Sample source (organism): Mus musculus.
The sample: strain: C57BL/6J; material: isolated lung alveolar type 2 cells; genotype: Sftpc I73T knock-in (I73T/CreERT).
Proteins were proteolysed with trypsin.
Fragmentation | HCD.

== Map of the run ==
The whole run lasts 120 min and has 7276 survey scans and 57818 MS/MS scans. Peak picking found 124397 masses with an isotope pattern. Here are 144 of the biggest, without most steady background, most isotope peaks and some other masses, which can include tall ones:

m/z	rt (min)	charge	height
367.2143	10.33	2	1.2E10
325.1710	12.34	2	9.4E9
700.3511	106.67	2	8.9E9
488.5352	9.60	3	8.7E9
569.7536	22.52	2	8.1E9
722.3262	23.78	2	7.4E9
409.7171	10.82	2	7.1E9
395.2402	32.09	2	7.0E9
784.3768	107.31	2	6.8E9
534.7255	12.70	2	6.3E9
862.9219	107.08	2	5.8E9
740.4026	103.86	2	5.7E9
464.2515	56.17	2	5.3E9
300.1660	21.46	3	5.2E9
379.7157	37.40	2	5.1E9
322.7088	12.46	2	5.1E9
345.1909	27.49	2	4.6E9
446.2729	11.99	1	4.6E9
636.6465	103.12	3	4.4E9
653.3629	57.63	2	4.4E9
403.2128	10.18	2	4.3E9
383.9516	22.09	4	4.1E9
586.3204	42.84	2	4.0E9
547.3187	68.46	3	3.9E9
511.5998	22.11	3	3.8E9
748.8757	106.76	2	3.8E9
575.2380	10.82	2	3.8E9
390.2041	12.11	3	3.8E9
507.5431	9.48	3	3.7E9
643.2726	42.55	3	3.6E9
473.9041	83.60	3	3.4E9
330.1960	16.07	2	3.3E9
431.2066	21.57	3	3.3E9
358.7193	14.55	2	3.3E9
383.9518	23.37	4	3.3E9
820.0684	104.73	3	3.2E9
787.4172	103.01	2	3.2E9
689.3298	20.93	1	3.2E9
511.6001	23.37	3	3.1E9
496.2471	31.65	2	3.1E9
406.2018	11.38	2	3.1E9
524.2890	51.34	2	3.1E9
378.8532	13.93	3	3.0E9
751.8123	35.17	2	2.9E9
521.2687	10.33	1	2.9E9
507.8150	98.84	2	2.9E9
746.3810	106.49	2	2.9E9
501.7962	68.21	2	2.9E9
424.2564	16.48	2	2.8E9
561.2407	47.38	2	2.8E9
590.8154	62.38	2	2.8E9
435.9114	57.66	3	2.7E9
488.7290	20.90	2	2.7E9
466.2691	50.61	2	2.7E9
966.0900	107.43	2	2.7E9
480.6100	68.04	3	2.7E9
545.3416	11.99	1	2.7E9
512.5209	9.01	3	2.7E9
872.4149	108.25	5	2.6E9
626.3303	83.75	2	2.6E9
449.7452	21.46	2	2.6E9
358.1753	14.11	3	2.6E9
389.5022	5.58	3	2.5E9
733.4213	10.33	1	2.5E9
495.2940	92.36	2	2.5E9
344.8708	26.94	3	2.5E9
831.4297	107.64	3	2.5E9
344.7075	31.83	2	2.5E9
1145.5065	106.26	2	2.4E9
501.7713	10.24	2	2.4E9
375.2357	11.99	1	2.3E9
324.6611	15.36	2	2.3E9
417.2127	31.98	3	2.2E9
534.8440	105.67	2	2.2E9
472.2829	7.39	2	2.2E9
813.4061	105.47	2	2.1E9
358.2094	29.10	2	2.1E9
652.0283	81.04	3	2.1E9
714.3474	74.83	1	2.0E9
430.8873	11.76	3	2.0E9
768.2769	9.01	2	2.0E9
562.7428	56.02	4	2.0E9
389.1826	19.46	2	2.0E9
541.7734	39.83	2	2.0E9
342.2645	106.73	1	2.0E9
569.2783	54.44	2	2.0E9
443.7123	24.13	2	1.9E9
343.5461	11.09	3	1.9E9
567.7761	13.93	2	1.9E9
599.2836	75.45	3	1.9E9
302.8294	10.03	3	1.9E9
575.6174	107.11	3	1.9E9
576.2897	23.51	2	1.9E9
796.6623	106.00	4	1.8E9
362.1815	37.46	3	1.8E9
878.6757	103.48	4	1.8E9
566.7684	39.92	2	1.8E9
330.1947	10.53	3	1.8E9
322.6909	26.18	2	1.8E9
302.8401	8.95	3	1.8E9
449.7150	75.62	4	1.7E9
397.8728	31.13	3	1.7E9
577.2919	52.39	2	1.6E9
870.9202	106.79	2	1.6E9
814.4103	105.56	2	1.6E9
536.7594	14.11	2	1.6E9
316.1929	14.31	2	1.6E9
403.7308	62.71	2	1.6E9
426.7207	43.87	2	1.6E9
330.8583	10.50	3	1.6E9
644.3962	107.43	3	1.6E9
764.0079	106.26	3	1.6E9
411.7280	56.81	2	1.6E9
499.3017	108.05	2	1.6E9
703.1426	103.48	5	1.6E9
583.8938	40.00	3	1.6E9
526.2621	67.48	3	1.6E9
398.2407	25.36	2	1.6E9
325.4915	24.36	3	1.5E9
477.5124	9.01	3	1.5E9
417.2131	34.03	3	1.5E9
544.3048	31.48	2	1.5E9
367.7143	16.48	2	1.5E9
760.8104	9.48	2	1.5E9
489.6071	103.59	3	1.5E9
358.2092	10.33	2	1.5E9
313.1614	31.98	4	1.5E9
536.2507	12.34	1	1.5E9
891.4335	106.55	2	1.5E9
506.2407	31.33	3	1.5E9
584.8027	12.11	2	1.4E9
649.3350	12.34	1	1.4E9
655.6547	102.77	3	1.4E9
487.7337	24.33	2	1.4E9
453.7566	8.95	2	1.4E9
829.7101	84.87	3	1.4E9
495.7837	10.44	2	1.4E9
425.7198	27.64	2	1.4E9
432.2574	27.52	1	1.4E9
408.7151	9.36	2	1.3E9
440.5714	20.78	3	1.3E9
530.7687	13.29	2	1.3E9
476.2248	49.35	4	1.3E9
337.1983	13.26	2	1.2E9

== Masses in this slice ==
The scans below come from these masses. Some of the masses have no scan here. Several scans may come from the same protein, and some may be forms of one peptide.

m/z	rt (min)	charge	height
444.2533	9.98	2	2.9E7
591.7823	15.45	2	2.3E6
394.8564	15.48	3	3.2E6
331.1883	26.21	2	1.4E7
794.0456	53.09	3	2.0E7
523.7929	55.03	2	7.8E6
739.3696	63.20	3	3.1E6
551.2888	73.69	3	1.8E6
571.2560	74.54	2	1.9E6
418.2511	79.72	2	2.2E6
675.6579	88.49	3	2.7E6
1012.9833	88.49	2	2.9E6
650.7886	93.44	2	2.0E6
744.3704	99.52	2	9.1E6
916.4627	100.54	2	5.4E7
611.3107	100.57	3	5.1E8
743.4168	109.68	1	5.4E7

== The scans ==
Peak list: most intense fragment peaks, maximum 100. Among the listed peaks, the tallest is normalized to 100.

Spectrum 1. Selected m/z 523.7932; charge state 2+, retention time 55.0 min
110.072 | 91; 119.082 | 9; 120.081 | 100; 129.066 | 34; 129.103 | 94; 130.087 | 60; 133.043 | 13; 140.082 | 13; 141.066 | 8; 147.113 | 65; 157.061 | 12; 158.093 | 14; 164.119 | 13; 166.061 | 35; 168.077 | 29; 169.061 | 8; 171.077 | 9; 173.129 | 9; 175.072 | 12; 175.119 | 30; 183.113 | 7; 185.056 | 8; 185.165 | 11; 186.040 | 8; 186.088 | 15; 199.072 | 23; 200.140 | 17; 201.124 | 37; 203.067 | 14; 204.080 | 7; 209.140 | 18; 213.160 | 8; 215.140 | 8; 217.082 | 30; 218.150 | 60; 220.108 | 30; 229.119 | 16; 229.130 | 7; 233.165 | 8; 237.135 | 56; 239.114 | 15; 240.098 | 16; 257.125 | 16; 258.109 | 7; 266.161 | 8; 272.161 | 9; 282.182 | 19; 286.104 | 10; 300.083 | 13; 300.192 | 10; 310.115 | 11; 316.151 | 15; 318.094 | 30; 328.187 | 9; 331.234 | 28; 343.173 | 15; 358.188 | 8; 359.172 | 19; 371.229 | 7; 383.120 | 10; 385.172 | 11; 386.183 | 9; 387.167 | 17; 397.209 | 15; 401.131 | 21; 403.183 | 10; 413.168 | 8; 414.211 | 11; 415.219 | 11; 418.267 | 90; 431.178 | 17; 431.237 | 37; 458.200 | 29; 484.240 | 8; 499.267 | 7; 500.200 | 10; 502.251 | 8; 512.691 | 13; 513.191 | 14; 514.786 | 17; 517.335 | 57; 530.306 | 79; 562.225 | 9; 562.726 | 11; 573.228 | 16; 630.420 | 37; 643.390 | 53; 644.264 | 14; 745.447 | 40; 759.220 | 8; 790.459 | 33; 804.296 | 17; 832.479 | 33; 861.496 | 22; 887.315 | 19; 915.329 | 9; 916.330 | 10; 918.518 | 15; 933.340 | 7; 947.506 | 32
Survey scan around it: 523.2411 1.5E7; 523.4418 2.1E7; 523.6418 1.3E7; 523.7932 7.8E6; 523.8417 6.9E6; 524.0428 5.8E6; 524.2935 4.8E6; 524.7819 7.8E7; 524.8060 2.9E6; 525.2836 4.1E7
Fragment assignments:
y1: 175.119
y4: 431.237
y5: 530.306
y6: 643.390
y7: 790.459
y8: 861.496
y9: 918.518
b2: 186.088
b3: 257.125
y4-NH3: 414.211
b2-H2O: 168.077
b2-NH3: 169.061
b3-H2O: 239.114
b3-NH3: 240.098
b4-H2O: 386.183
b4-NH3: 387.167
b5-H2O: 499.267
a2: 158.093
a3: 229.130
prec-H2O 2+: 514.786
F immonium: 120.081
Possible peptides:
* QGAFLVNAAR (0.99)
Protein: C-terminal-binding protein 2 (Ctbp2, P56546)

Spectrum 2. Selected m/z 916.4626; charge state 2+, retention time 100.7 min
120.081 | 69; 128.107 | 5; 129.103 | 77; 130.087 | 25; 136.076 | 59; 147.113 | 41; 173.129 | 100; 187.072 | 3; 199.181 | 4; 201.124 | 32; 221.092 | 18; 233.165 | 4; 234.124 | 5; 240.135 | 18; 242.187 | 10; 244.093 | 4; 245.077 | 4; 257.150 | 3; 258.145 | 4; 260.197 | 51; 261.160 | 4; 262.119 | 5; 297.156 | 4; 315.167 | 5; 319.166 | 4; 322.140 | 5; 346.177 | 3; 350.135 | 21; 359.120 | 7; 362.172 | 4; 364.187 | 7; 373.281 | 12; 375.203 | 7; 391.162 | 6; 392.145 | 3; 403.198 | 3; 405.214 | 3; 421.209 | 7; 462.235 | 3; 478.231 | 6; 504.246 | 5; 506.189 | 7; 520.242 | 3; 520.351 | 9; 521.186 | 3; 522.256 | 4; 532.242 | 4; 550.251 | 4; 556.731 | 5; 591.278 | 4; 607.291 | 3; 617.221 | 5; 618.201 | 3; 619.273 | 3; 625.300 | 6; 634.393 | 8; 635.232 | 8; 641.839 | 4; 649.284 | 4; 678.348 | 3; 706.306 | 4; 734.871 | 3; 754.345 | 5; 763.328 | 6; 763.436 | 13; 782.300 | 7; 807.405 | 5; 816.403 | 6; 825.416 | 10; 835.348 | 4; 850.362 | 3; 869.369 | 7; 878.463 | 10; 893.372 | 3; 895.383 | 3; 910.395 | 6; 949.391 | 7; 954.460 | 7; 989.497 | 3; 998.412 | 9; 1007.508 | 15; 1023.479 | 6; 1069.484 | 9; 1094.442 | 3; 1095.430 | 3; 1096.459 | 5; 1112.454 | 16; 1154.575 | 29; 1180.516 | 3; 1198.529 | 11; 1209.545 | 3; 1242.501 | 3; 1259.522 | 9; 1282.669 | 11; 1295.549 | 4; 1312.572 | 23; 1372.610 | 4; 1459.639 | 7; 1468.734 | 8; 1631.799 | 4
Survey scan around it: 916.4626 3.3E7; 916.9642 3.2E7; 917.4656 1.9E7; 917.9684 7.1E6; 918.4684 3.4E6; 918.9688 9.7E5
Fragment assignments:
y1: 147.113
y2: 260.197
y3: 373.281
y4: 520.351
y5: 634.393
y6: 763.436
y7: 878.463
y8: 1007.508
y9: 1154.575
y10: 1282.669
y10 2+: 641.839
y12: 1468.734
y12 2+: 734.871
y13: 1631.799
y13 2+: 816.403
b2: 201.124
b3: 364.187
b4: 421.209
b5: 550.251
b6: 678.348
b7: 825.416
b8: 954.460
b9: 1069.484
b10: 1198.529
b11: 1312.572
b12: 1459.639
y1-H2O: 129.103
y1-NH3: 130.087
y2-H2O: 242.187
y8-H2O: 989.497
b3-H2O: 346.177
b4-H2O: 403.198
b5-H2O: 532.242
b7-H2O: 807.405
b10-H2O: 1180.516
b11-NH3: 1295.549
a2: 173.129
a5: 522.256
internal GE: 187.072
internal YG: 221.092
internal FI-CO: 233.165
internal NF-CO: 234.124
internal EK-H2O: 240.135
internal EN: 244.093
internal ED: 245.077
internal EK: 258.145
internal FI: 261.160
internal NF: 262.119
internal GEK-H2O: 297.156
internal GEK: 315.167
internal YGE: 350.135
internal DEN: 359.120
internal NFI: 375.203
internal ENF: 391.162
internal FED: 392.145
internal EKF: 405.214
internal GEKF: 462.235
internal YGEK: 478.231
internal ENFI: 504.246
internal DENF: 506.189
internal KFED: 520.242
internal FEDE: 521.186
F immonium: 120.081
Y immonium: 136.076
Possible peptides:
* SIYGEKFEDENFILK (0.99)
Protein: Peptidyl-prolyl cis-trans isomerase A (Ppia, P17742)

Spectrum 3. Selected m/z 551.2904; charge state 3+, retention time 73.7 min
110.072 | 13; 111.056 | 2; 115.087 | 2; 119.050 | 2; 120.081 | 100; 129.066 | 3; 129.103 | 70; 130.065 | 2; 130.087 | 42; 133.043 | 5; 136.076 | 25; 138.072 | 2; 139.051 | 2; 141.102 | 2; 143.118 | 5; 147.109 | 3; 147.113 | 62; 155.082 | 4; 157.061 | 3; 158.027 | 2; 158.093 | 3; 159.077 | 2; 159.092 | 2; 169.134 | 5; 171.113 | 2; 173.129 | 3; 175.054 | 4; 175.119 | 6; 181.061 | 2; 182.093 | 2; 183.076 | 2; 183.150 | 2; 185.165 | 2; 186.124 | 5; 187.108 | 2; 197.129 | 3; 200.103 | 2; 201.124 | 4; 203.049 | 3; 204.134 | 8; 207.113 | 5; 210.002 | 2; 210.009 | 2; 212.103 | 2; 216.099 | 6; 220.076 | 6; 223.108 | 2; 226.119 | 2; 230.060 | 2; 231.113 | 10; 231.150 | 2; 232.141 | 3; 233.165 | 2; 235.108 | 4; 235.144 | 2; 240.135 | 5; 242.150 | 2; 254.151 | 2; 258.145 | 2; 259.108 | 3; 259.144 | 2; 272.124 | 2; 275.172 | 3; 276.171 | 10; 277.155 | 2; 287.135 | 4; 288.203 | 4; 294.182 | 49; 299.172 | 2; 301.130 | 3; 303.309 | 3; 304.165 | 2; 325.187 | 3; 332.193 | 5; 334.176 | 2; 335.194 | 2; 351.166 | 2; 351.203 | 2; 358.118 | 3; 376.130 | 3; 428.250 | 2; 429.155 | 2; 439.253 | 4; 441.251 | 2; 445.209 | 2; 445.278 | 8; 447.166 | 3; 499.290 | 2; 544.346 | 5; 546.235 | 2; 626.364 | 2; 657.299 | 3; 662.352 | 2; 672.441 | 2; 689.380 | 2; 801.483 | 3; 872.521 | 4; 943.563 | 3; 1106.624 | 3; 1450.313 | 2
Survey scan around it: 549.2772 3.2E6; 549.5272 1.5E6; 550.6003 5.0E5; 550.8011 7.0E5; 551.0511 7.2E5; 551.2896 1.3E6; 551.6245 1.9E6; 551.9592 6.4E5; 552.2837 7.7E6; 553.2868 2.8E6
Fragment assignments:
y1: 147.113
y2: 204.134
y3: 275.172
y4: 332.193
y5: 445.278
y6: 544.346
y7: 672.441
y8: 801.483
y9: 872.521
y10: 943.563
y11: 1106.624
b3: 376.130
b4: 447.166
b5: 546.235
y1-H2O: 129.103
y1-NH3: 130.087
y2-H2O: 186.124
y2-NH3: 187.108
y3-NH3: 258.145
y5-NH3: 428.250
b2-H2O: 230.060
b3-H2O: 358.118
b4-H2O: 429.155
a1: 133.043
a2: 220.076
internal IGA: 242.150
internal AAE: 272.124
internal SQA: 287.135
internal QAV: 299.172
internal AVY: 334.176
Y immonium: 136.076
Possible peptides:
* C[+57.0215]SQAVYAAEKVIGAGK (0.99)
Protein: Cysteine and glycine-rich protein 1 (Csrp1, P97315)

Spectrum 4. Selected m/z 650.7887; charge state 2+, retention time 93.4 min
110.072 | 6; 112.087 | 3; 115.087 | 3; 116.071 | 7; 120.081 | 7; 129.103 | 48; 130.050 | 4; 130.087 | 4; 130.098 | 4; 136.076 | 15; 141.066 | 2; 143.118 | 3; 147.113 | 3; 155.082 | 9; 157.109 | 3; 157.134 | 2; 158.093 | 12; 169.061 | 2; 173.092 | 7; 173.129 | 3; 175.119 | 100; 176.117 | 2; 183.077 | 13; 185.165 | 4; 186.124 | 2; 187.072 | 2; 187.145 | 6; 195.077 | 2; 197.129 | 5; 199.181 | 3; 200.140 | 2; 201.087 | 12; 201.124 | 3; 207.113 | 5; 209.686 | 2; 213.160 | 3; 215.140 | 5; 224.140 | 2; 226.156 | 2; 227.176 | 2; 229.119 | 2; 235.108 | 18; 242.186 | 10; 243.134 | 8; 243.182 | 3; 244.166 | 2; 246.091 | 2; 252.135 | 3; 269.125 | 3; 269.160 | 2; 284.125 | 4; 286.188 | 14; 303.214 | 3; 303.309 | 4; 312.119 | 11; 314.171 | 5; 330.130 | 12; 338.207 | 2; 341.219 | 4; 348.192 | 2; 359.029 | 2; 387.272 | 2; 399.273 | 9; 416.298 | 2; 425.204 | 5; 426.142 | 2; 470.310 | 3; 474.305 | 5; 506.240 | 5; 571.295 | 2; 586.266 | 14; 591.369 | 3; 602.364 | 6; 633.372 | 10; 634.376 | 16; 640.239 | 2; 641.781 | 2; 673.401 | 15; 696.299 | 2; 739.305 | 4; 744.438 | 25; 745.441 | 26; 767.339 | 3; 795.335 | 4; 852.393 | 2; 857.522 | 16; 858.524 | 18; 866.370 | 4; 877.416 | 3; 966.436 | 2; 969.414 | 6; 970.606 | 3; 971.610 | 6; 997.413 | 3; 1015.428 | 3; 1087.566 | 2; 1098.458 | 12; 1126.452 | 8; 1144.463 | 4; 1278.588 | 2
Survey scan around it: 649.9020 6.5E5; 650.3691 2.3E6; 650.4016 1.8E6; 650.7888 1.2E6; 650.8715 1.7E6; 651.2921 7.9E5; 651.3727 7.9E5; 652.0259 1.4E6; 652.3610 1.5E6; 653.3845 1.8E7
Fragment assignments:
y1: 175.119
y4: 506.240
y10 2+: 586.266
b2: 187.072
b7: 795.335
b8: 866.370
b9: 997.413
b10: 1126.452
y1-H2O: 157.109
y1-NH3: 158.093
y5-NH3: 640.239
y6-NH3: 739.305
y7-NH3: 852.393
y8-NH3: 966.436
b2-H2O: 169.061
a7: 767.339
a9: 969.414
a10: 1098.458
prec-H2O 2+: 641.781
R-NH3 immonium: 112.087
Possible peptides:
* EGMNIVEAMER plus a sodium ion in place of a proton (+21.982 Da), site not determined (0.90)
Protein: Peptidyl-prolyl cis-trans isomerase A (Ppia, P17742)

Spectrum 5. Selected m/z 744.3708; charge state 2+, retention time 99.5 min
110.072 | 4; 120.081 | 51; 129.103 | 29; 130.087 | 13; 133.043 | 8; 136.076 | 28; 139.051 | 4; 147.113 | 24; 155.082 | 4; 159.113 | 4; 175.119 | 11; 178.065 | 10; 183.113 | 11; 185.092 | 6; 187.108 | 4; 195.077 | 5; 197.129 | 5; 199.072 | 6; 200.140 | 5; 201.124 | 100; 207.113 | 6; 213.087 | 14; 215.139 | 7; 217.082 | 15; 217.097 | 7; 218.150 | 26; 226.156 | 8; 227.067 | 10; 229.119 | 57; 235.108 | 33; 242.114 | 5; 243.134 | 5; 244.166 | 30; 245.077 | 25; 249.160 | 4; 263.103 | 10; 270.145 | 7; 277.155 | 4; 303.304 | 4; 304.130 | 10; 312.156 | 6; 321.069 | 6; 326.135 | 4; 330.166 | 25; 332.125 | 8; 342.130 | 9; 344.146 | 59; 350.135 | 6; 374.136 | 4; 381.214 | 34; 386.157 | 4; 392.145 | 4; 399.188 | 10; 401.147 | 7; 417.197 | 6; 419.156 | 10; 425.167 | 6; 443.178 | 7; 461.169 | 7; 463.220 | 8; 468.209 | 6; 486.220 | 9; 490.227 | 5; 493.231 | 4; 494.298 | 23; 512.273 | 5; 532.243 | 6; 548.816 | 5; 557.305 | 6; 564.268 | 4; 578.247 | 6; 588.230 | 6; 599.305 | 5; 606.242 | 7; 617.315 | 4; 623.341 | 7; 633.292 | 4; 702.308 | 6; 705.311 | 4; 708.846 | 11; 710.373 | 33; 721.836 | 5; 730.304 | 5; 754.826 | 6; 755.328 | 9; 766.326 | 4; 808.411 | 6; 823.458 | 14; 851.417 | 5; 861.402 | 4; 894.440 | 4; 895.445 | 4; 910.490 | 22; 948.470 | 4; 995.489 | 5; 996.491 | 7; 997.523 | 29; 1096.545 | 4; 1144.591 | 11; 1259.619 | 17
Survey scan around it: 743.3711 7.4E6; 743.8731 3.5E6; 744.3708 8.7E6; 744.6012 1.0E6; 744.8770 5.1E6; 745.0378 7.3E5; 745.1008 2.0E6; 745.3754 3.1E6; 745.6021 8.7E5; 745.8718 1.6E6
Fragment assignments:
y1: 147.113
y2: 218.150
y3: 381.214
y4: 494.298
y5: 623.341
y6: 710.373
y7: 823.458
y8: 910.490
y9: 997.523
y10: 1144.591
y11: 1259.619
b2: 229.119
b3: 344.146
b5: 578.247
y1-H2O: 129.103
y1-NH3: 130.087
y2-H2O: 200.140
b3-H2O: 326.135
a2: 201.124
internal SE-H2O: 199.072
internal FS-CO: 207.113
internal EL-CO: 215.139
internal SE: 217.082
internal FS-H2O: 217.097
internal ED-H2O: 227.067
internal FS: 235.108
internal EL: 243.134
internal ED: 245.077
internal LY-CO: 249.160
internal DF: 263.103
internal LY: 277.155
internal ISE-H2O: 312.156
internal ISE: 330.166
internal DFS-H2O: 332.125
internal DFS: 350.135
internal EDF-H2O: 374.136
internal EDF: 392.145
internal SISE: 417.197
internal SELY: 493.231
F immonium: 120.081
Y immonium: 136.076
Possible peptides:
* VEDFSSISELYAK (0.99)
Protein: PDZ domain-containing protein GIPC2 (Gipc2, Q9Z2H7)

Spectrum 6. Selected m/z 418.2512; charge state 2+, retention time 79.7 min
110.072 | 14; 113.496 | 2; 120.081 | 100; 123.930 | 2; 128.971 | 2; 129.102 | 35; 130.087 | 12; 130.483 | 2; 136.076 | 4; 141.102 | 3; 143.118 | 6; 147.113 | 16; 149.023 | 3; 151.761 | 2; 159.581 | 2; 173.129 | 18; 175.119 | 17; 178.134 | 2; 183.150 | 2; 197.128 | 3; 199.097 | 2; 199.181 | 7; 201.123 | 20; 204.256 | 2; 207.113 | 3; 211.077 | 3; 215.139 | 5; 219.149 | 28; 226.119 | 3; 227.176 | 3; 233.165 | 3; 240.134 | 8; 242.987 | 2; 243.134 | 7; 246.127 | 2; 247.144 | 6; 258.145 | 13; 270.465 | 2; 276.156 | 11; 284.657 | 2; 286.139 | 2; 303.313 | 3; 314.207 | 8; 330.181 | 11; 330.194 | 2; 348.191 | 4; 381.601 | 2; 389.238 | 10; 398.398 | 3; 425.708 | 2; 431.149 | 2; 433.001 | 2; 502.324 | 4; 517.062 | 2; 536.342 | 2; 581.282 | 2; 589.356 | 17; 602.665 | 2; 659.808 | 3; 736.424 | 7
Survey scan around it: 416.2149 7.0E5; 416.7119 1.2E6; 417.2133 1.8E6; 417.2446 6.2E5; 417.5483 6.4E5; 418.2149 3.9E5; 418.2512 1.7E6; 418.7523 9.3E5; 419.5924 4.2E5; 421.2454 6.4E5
Fragment assignments:
y1: 147.113
y2: 276.156
y3: 389.238
y4: 502.324
y5: 589.356
y6: 736.424
b2: 247.144
y1-H2O: 129.102
y1-NH3: 130.087
y2-H2O: 258.145
a2: 219.149
internal SL-CO: 173.129
internal LL-CO: 199.181
internal SL: 201.123
internal LE-CO: 215.139
internal LL: 227.176
internal LE: 243.134
internal SLL: 314.207
internal FSL-H2O: 330.181
internal FSL: 348.191
F immonium: 120.081
Possible peptides:
* VFSLLEK (0.99)
Protein: WD repeat-containing protein 19 (Wdr19, Q3UGF1)

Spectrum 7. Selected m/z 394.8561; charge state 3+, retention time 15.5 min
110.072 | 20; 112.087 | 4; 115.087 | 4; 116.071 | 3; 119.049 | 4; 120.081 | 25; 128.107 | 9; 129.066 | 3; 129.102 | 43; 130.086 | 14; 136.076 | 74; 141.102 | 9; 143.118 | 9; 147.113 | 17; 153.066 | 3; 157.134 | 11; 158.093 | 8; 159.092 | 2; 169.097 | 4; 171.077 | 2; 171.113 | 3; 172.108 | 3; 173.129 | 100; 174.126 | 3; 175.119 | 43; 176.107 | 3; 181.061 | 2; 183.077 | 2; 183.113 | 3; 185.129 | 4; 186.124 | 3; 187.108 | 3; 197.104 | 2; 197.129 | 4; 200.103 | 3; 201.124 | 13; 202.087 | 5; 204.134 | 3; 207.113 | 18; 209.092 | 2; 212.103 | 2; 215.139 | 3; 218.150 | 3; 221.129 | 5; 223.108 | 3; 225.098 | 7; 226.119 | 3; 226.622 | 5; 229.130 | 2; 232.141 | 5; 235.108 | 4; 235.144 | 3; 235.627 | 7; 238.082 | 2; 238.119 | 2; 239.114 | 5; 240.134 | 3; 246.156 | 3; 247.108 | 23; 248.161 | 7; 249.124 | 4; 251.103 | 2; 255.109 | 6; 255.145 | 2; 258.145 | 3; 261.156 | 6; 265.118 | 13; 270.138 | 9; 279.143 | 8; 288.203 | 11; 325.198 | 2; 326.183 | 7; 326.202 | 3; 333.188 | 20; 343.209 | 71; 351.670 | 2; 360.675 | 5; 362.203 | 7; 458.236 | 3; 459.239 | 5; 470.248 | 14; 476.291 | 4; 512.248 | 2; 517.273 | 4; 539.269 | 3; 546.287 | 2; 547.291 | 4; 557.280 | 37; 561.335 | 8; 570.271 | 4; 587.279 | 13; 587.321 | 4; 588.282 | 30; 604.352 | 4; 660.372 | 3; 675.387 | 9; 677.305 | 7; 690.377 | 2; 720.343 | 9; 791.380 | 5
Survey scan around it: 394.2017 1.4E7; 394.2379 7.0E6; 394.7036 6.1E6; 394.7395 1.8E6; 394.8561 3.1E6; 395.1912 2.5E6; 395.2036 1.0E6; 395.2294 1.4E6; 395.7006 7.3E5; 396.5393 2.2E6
Fragment assignments:
y1: 175.119
y2: 232.141
y3: 333.188
y4: 470.248
y4 2+: 235.627
y5: 557.280
y5 2+: 279.143
y6: 720.343
y6 2+: 360.675
y7: 791.380
y1-NH3: 158.093
y4-H2O 2+: 226.622
y5-H2O: 539.269
y5-H2O 2+: 270.138
y6-H2O 2+: 351.670
a2: 265.118
H immonium: 110.072
R-NH3 immonium: 112.087
Y immonium: 136.076
Possible peptides:
* EYVAYSHTGR (0.99)
Protein: Endoplasmic reticulum-Golgi intermediate compartment protein 1 (Ergic1, Q9DC16)

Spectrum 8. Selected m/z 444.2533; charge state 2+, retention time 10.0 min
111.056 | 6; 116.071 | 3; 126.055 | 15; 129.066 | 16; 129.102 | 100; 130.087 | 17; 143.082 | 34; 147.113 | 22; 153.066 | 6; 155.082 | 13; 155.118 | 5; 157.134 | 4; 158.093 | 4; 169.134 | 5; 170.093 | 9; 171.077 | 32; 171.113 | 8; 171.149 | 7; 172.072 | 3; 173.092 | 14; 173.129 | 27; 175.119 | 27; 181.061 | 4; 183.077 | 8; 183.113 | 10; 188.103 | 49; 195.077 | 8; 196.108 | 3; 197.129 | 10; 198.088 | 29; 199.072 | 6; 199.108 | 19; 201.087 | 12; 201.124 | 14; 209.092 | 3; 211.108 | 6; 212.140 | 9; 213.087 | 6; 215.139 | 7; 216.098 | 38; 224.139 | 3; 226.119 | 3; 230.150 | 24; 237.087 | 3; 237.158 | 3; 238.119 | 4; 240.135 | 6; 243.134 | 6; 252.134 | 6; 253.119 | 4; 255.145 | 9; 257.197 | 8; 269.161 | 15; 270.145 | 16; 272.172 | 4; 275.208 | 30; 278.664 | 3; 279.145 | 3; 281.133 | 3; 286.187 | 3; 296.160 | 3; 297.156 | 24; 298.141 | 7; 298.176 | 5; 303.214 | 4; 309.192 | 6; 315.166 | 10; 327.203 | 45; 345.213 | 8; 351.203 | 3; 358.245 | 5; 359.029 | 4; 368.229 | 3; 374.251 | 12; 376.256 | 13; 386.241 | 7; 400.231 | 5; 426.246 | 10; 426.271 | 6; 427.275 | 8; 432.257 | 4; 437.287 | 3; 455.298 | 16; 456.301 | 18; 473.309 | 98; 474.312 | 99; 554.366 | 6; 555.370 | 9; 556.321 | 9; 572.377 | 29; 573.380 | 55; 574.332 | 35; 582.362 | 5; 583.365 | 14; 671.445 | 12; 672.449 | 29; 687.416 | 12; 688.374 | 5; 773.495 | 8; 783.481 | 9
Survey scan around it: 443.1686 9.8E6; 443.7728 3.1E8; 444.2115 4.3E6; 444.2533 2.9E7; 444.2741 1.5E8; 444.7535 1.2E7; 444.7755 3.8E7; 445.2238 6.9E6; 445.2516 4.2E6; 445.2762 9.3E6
Fragment assignments:
y1: 175.119
y2: 303.214
y3: 374.251
y5: 574.332
y6: 687.416
b2: 201.087
y1-NH3: 158.093
y2-NH3: 286.187
y4-H2O: 427.275
y5-H2O: 556.321
y5-H2O 2+: 278.664
b2-H2O: 183.077
b3-H2O: 296.160
a2: 173.092
Possible peptides:
* EALEAAKR (0.90)
Protein: Succinate--CoA ligase [GDP-forming] subunit beta, mitochondrial (Suclg2, Q9Z2I8)

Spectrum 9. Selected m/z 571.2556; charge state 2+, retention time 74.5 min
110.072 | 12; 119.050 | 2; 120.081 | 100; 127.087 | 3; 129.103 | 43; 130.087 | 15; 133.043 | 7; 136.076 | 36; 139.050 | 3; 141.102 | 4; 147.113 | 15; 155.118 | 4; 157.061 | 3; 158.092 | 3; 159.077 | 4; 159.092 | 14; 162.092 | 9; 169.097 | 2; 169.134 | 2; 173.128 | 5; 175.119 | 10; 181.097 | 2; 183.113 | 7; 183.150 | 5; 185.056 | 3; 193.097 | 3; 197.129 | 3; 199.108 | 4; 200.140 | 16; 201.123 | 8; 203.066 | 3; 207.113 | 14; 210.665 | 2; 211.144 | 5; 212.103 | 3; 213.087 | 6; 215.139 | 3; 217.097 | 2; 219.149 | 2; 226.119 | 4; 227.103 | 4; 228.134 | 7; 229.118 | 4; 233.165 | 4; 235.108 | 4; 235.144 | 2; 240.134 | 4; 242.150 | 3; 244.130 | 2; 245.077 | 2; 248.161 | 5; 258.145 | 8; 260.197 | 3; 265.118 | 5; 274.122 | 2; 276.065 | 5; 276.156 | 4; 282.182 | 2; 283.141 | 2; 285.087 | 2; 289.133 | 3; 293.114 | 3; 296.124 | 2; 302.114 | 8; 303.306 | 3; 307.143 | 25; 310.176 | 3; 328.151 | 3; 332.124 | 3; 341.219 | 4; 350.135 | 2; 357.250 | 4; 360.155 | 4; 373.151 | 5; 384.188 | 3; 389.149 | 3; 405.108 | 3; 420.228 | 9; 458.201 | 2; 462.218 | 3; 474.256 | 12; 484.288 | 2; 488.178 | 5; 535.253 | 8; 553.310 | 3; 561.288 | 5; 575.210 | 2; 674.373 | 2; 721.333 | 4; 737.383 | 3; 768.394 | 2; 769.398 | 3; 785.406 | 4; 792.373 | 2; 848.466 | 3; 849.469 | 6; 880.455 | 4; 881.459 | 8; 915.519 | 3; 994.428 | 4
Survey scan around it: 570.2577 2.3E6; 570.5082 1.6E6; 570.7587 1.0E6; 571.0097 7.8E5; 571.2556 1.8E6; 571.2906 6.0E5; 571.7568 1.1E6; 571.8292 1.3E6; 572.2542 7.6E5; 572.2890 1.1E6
Fragment assignments:
y1: 147.113
y2: 307.143
y3: 420.228
y4: 535.253
y5: 721.333
y6: 792.373
y8: 994.428
b2: 235.108
b3: 350.135
y1-H2O: 129.103
y1-NH3: 130.087
y2-H2O: 289.133
b2-H2O: 217.097
b3-H2O: 332.124
a2: 207.113
internal DAW: 373.151
internal DIC[+57.0215]: 389.149
internal DAWD: 488.178
F immonium: 120.081
C(cam) immonium: 133.043
W immonium: 159.092
Possible peptides:
* FSDAWDIC[+57.0215]K (0.99)
Protein: WD repeat-containing protein 19 (Wdr19, Q3UGF1)

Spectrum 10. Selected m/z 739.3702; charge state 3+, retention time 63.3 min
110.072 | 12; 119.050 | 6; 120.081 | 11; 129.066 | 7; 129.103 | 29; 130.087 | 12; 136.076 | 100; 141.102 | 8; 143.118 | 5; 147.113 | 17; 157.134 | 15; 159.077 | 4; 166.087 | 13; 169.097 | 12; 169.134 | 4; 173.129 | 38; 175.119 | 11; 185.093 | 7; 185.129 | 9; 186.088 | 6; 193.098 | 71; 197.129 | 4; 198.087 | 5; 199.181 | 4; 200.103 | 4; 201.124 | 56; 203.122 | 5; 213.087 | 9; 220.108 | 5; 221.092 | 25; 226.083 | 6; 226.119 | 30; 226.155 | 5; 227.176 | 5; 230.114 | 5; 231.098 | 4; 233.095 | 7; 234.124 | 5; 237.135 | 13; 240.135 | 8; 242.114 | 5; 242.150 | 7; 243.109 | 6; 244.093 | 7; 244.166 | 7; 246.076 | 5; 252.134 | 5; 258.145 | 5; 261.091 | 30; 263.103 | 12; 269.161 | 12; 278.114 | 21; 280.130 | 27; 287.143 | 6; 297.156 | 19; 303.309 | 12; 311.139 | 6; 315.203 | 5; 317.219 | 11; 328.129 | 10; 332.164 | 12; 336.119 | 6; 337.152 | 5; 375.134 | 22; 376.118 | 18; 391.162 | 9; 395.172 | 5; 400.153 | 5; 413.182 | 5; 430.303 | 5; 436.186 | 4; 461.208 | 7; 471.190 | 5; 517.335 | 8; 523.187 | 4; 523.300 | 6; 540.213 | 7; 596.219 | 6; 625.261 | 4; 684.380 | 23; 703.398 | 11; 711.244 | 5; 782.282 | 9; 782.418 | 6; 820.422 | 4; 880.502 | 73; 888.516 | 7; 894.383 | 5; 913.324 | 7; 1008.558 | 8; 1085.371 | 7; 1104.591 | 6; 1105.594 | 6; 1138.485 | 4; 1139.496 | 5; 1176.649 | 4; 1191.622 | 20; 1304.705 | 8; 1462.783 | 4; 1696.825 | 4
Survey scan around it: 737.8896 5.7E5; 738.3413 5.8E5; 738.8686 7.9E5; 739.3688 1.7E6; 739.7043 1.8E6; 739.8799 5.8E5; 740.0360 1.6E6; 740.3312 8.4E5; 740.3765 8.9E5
Fragment assignments:
y1: 147.113
y3: 317.219
y4: 430.303
y5: 517.335
y7: 703.398
y8: 888.516
y10: 1104.591
y11: 1191.622
y12: 1304.705
y14: 1462.783
b2: 221.092
b3: 278.114
y1-H2O: 129.103
y1-NH3: 130.087
b10-H2O: 894.383
a2: 193.098
internal GAG: 186.088
internal AGT: 230.114
internal SLG-H2O: 240.135
internal GQG: 243.109
internal SLG: 258.145
Y immonium: 136.076
y10 iso1: 1105.594
Possible peptides:
* GYGYGQGAGTLSTDK[+57.0215]GESLGIK (0.70)
* GYGYGQGAGTLSTDKGE[+57.0215]SLGIK (0.05)
Protein: Cysteine and glycine-rich protein 1 (Csrp1, P97315), if the peptide is right

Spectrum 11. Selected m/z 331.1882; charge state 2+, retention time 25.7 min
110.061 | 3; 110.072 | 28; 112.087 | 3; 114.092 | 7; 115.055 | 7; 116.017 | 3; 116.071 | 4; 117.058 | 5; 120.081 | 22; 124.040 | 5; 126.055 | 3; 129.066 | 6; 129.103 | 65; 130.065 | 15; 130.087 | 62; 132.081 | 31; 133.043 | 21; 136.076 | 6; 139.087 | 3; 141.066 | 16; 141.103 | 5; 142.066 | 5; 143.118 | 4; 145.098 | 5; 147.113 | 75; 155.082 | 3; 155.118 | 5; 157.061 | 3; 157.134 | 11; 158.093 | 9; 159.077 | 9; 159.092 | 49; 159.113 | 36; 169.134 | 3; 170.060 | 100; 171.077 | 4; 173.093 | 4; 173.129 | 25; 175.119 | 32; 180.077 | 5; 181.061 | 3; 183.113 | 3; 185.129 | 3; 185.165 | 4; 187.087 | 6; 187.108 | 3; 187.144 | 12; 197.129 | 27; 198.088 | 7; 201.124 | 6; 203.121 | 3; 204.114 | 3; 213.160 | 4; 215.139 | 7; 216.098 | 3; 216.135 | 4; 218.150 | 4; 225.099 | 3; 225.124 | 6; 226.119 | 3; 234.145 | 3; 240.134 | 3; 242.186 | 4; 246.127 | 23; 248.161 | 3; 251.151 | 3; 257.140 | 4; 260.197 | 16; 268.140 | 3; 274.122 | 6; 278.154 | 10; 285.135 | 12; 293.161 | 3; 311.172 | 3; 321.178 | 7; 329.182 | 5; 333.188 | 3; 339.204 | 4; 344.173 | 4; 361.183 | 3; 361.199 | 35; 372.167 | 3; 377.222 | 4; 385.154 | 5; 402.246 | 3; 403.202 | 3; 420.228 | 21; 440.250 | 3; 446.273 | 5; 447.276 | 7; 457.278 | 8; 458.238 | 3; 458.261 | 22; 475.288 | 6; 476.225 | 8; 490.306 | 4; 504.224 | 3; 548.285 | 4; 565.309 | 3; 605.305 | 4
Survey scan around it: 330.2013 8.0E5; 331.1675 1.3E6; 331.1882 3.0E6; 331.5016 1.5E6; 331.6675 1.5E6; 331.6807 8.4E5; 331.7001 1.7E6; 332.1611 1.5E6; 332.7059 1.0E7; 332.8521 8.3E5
Fragment assignments: no ion series assigned
Possible peptides: none found

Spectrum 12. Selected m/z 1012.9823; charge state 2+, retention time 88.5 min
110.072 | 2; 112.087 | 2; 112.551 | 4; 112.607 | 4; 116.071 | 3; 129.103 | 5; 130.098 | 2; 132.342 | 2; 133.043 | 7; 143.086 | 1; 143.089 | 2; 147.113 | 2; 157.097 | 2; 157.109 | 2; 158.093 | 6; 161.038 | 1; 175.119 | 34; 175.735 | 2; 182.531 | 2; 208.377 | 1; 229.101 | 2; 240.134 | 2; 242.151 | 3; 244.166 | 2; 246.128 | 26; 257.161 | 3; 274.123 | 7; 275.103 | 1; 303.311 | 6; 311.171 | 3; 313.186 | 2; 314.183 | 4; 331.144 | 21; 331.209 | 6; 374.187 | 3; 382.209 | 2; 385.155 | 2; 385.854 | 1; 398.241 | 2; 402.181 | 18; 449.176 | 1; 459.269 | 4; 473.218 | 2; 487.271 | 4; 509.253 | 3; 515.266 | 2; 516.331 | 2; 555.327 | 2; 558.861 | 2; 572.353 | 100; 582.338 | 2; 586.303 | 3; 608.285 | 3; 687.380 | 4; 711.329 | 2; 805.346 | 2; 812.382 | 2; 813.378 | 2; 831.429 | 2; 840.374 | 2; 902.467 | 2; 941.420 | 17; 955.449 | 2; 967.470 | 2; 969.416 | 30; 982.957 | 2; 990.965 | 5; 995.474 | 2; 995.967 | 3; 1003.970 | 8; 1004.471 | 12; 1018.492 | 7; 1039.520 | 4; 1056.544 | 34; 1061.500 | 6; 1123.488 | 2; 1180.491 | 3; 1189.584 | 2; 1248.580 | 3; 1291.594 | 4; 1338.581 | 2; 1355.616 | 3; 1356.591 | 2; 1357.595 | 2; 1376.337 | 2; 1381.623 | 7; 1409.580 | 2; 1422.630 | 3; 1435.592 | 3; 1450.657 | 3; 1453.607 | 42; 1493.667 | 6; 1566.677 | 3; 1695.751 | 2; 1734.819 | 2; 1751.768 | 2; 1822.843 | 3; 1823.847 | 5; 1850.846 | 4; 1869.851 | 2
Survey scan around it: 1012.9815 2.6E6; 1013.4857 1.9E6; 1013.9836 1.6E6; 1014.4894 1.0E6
Fragment assignments:
y1: 175.119
y3: 331.209
y4: 459.269
y5: 572.353
y6: 687.380
y8: 831.429
y9: 902.467
y11: 1056.544
b2: 274.123
b3: 331.144
b4: 402.181
b5: 515.266
b6: 586.303
b9: 969.416
b11: 1123.488
b14: 1338.581
b15: 1453.607
b18: 1751.768
b19: 1850.846
y1-H2O: 157.109
y1-NH3: 158.093
y2-NH3: 257.161
y3-NH3: 314.183
y5-NH3: 555.327
y11-NH3: 1039.520
y13-NH3: 1291.594
y14-NH3: 1422.630
y14-H2O 2+: 711.329
y15-NH3: 1493.667
y18-NH3: 1734.819
b15-H2O: 1435.592
a1: 133.043
a2: 246.128
a4: 374.187
a5: 487.271
a9: 941.420
a19: 1822.843
prec-H2O 2+: 1003.970
prec-NH3 2+: 1004.471
internal GV-CO: 129.103
internal GV: 157.097
internal LQ: 242.151
internal GAIA: 313.186
internal LQGV: 398.241
R-NH3 immonium: 112.087
a19 iso1: 1823.847
Possible peptides:
* C[+57.0215]IGAIAMTEPGAGSDLQGVR and a sodium ion in place of a proton (+21.982 Da), position not fixed by the fragments (0.90)
Protein: Long-chain specific acyl-CoA dehydrogenase, mitochondrial (Acadl, P51174)

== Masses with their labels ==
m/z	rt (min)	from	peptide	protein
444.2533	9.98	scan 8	EALEAAKR	Suclg2
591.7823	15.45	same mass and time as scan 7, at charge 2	EYVAYSHTGR	Ergic1
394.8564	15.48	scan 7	EYVAYSHTGR	Ergic1
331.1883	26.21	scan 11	unknown	-
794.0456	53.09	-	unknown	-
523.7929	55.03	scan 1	QGAFLVNAAR	Ctbp2
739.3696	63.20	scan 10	GYGYGQGAGTLSTDK[+57.0215]GESLGIK (uncertain)	Csrp1, if the peptide is right
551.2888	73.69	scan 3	C[+57.0215]SQAVYAAEKVIGAGK	Csrp1
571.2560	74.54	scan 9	FSDAWDIC[+57.0215]K	Wdr19
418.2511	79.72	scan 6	VFSLLEK	Wdr19
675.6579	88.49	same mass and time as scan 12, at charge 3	C[+57.0215]IGAIAMTEPGAGSDLQGVR + a sodium ion in place of a proton (+21.982 Da) (site open)	Acadl
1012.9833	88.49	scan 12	C[+57.0215]IGAIAMTEPGAGSDLQGVR with a sodium ion in place of a proton (+21.982 Da) (unlocalised)	Acadl
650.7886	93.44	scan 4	EGMNIVEAMER + a sodium ion in place of a proton (+21.982 Da) (site open)	Ppia
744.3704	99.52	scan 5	VEDFSSISELYAK	Gipc2
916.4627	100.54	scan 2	SIYGEKFEDENFILK	Ppia
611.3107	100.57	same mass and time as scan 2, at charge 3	SIYGEKFEDENFILK	Ppia
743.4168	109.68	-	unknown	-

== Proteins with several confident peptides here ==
- Scans 2 and 4: 2 peptides of Peptidyl-prolyl cis-trans isomerase A (Ppia, P17742). These scans cover residues 77-91 and 134-144 of its 164 residues.
- Scans 6 and 9: 2 peptides of WD repeat-containing protein 19 (Wdr19, Q3UGF1). These scans cover residues 4-10 and 662-670 of its 1341 residues.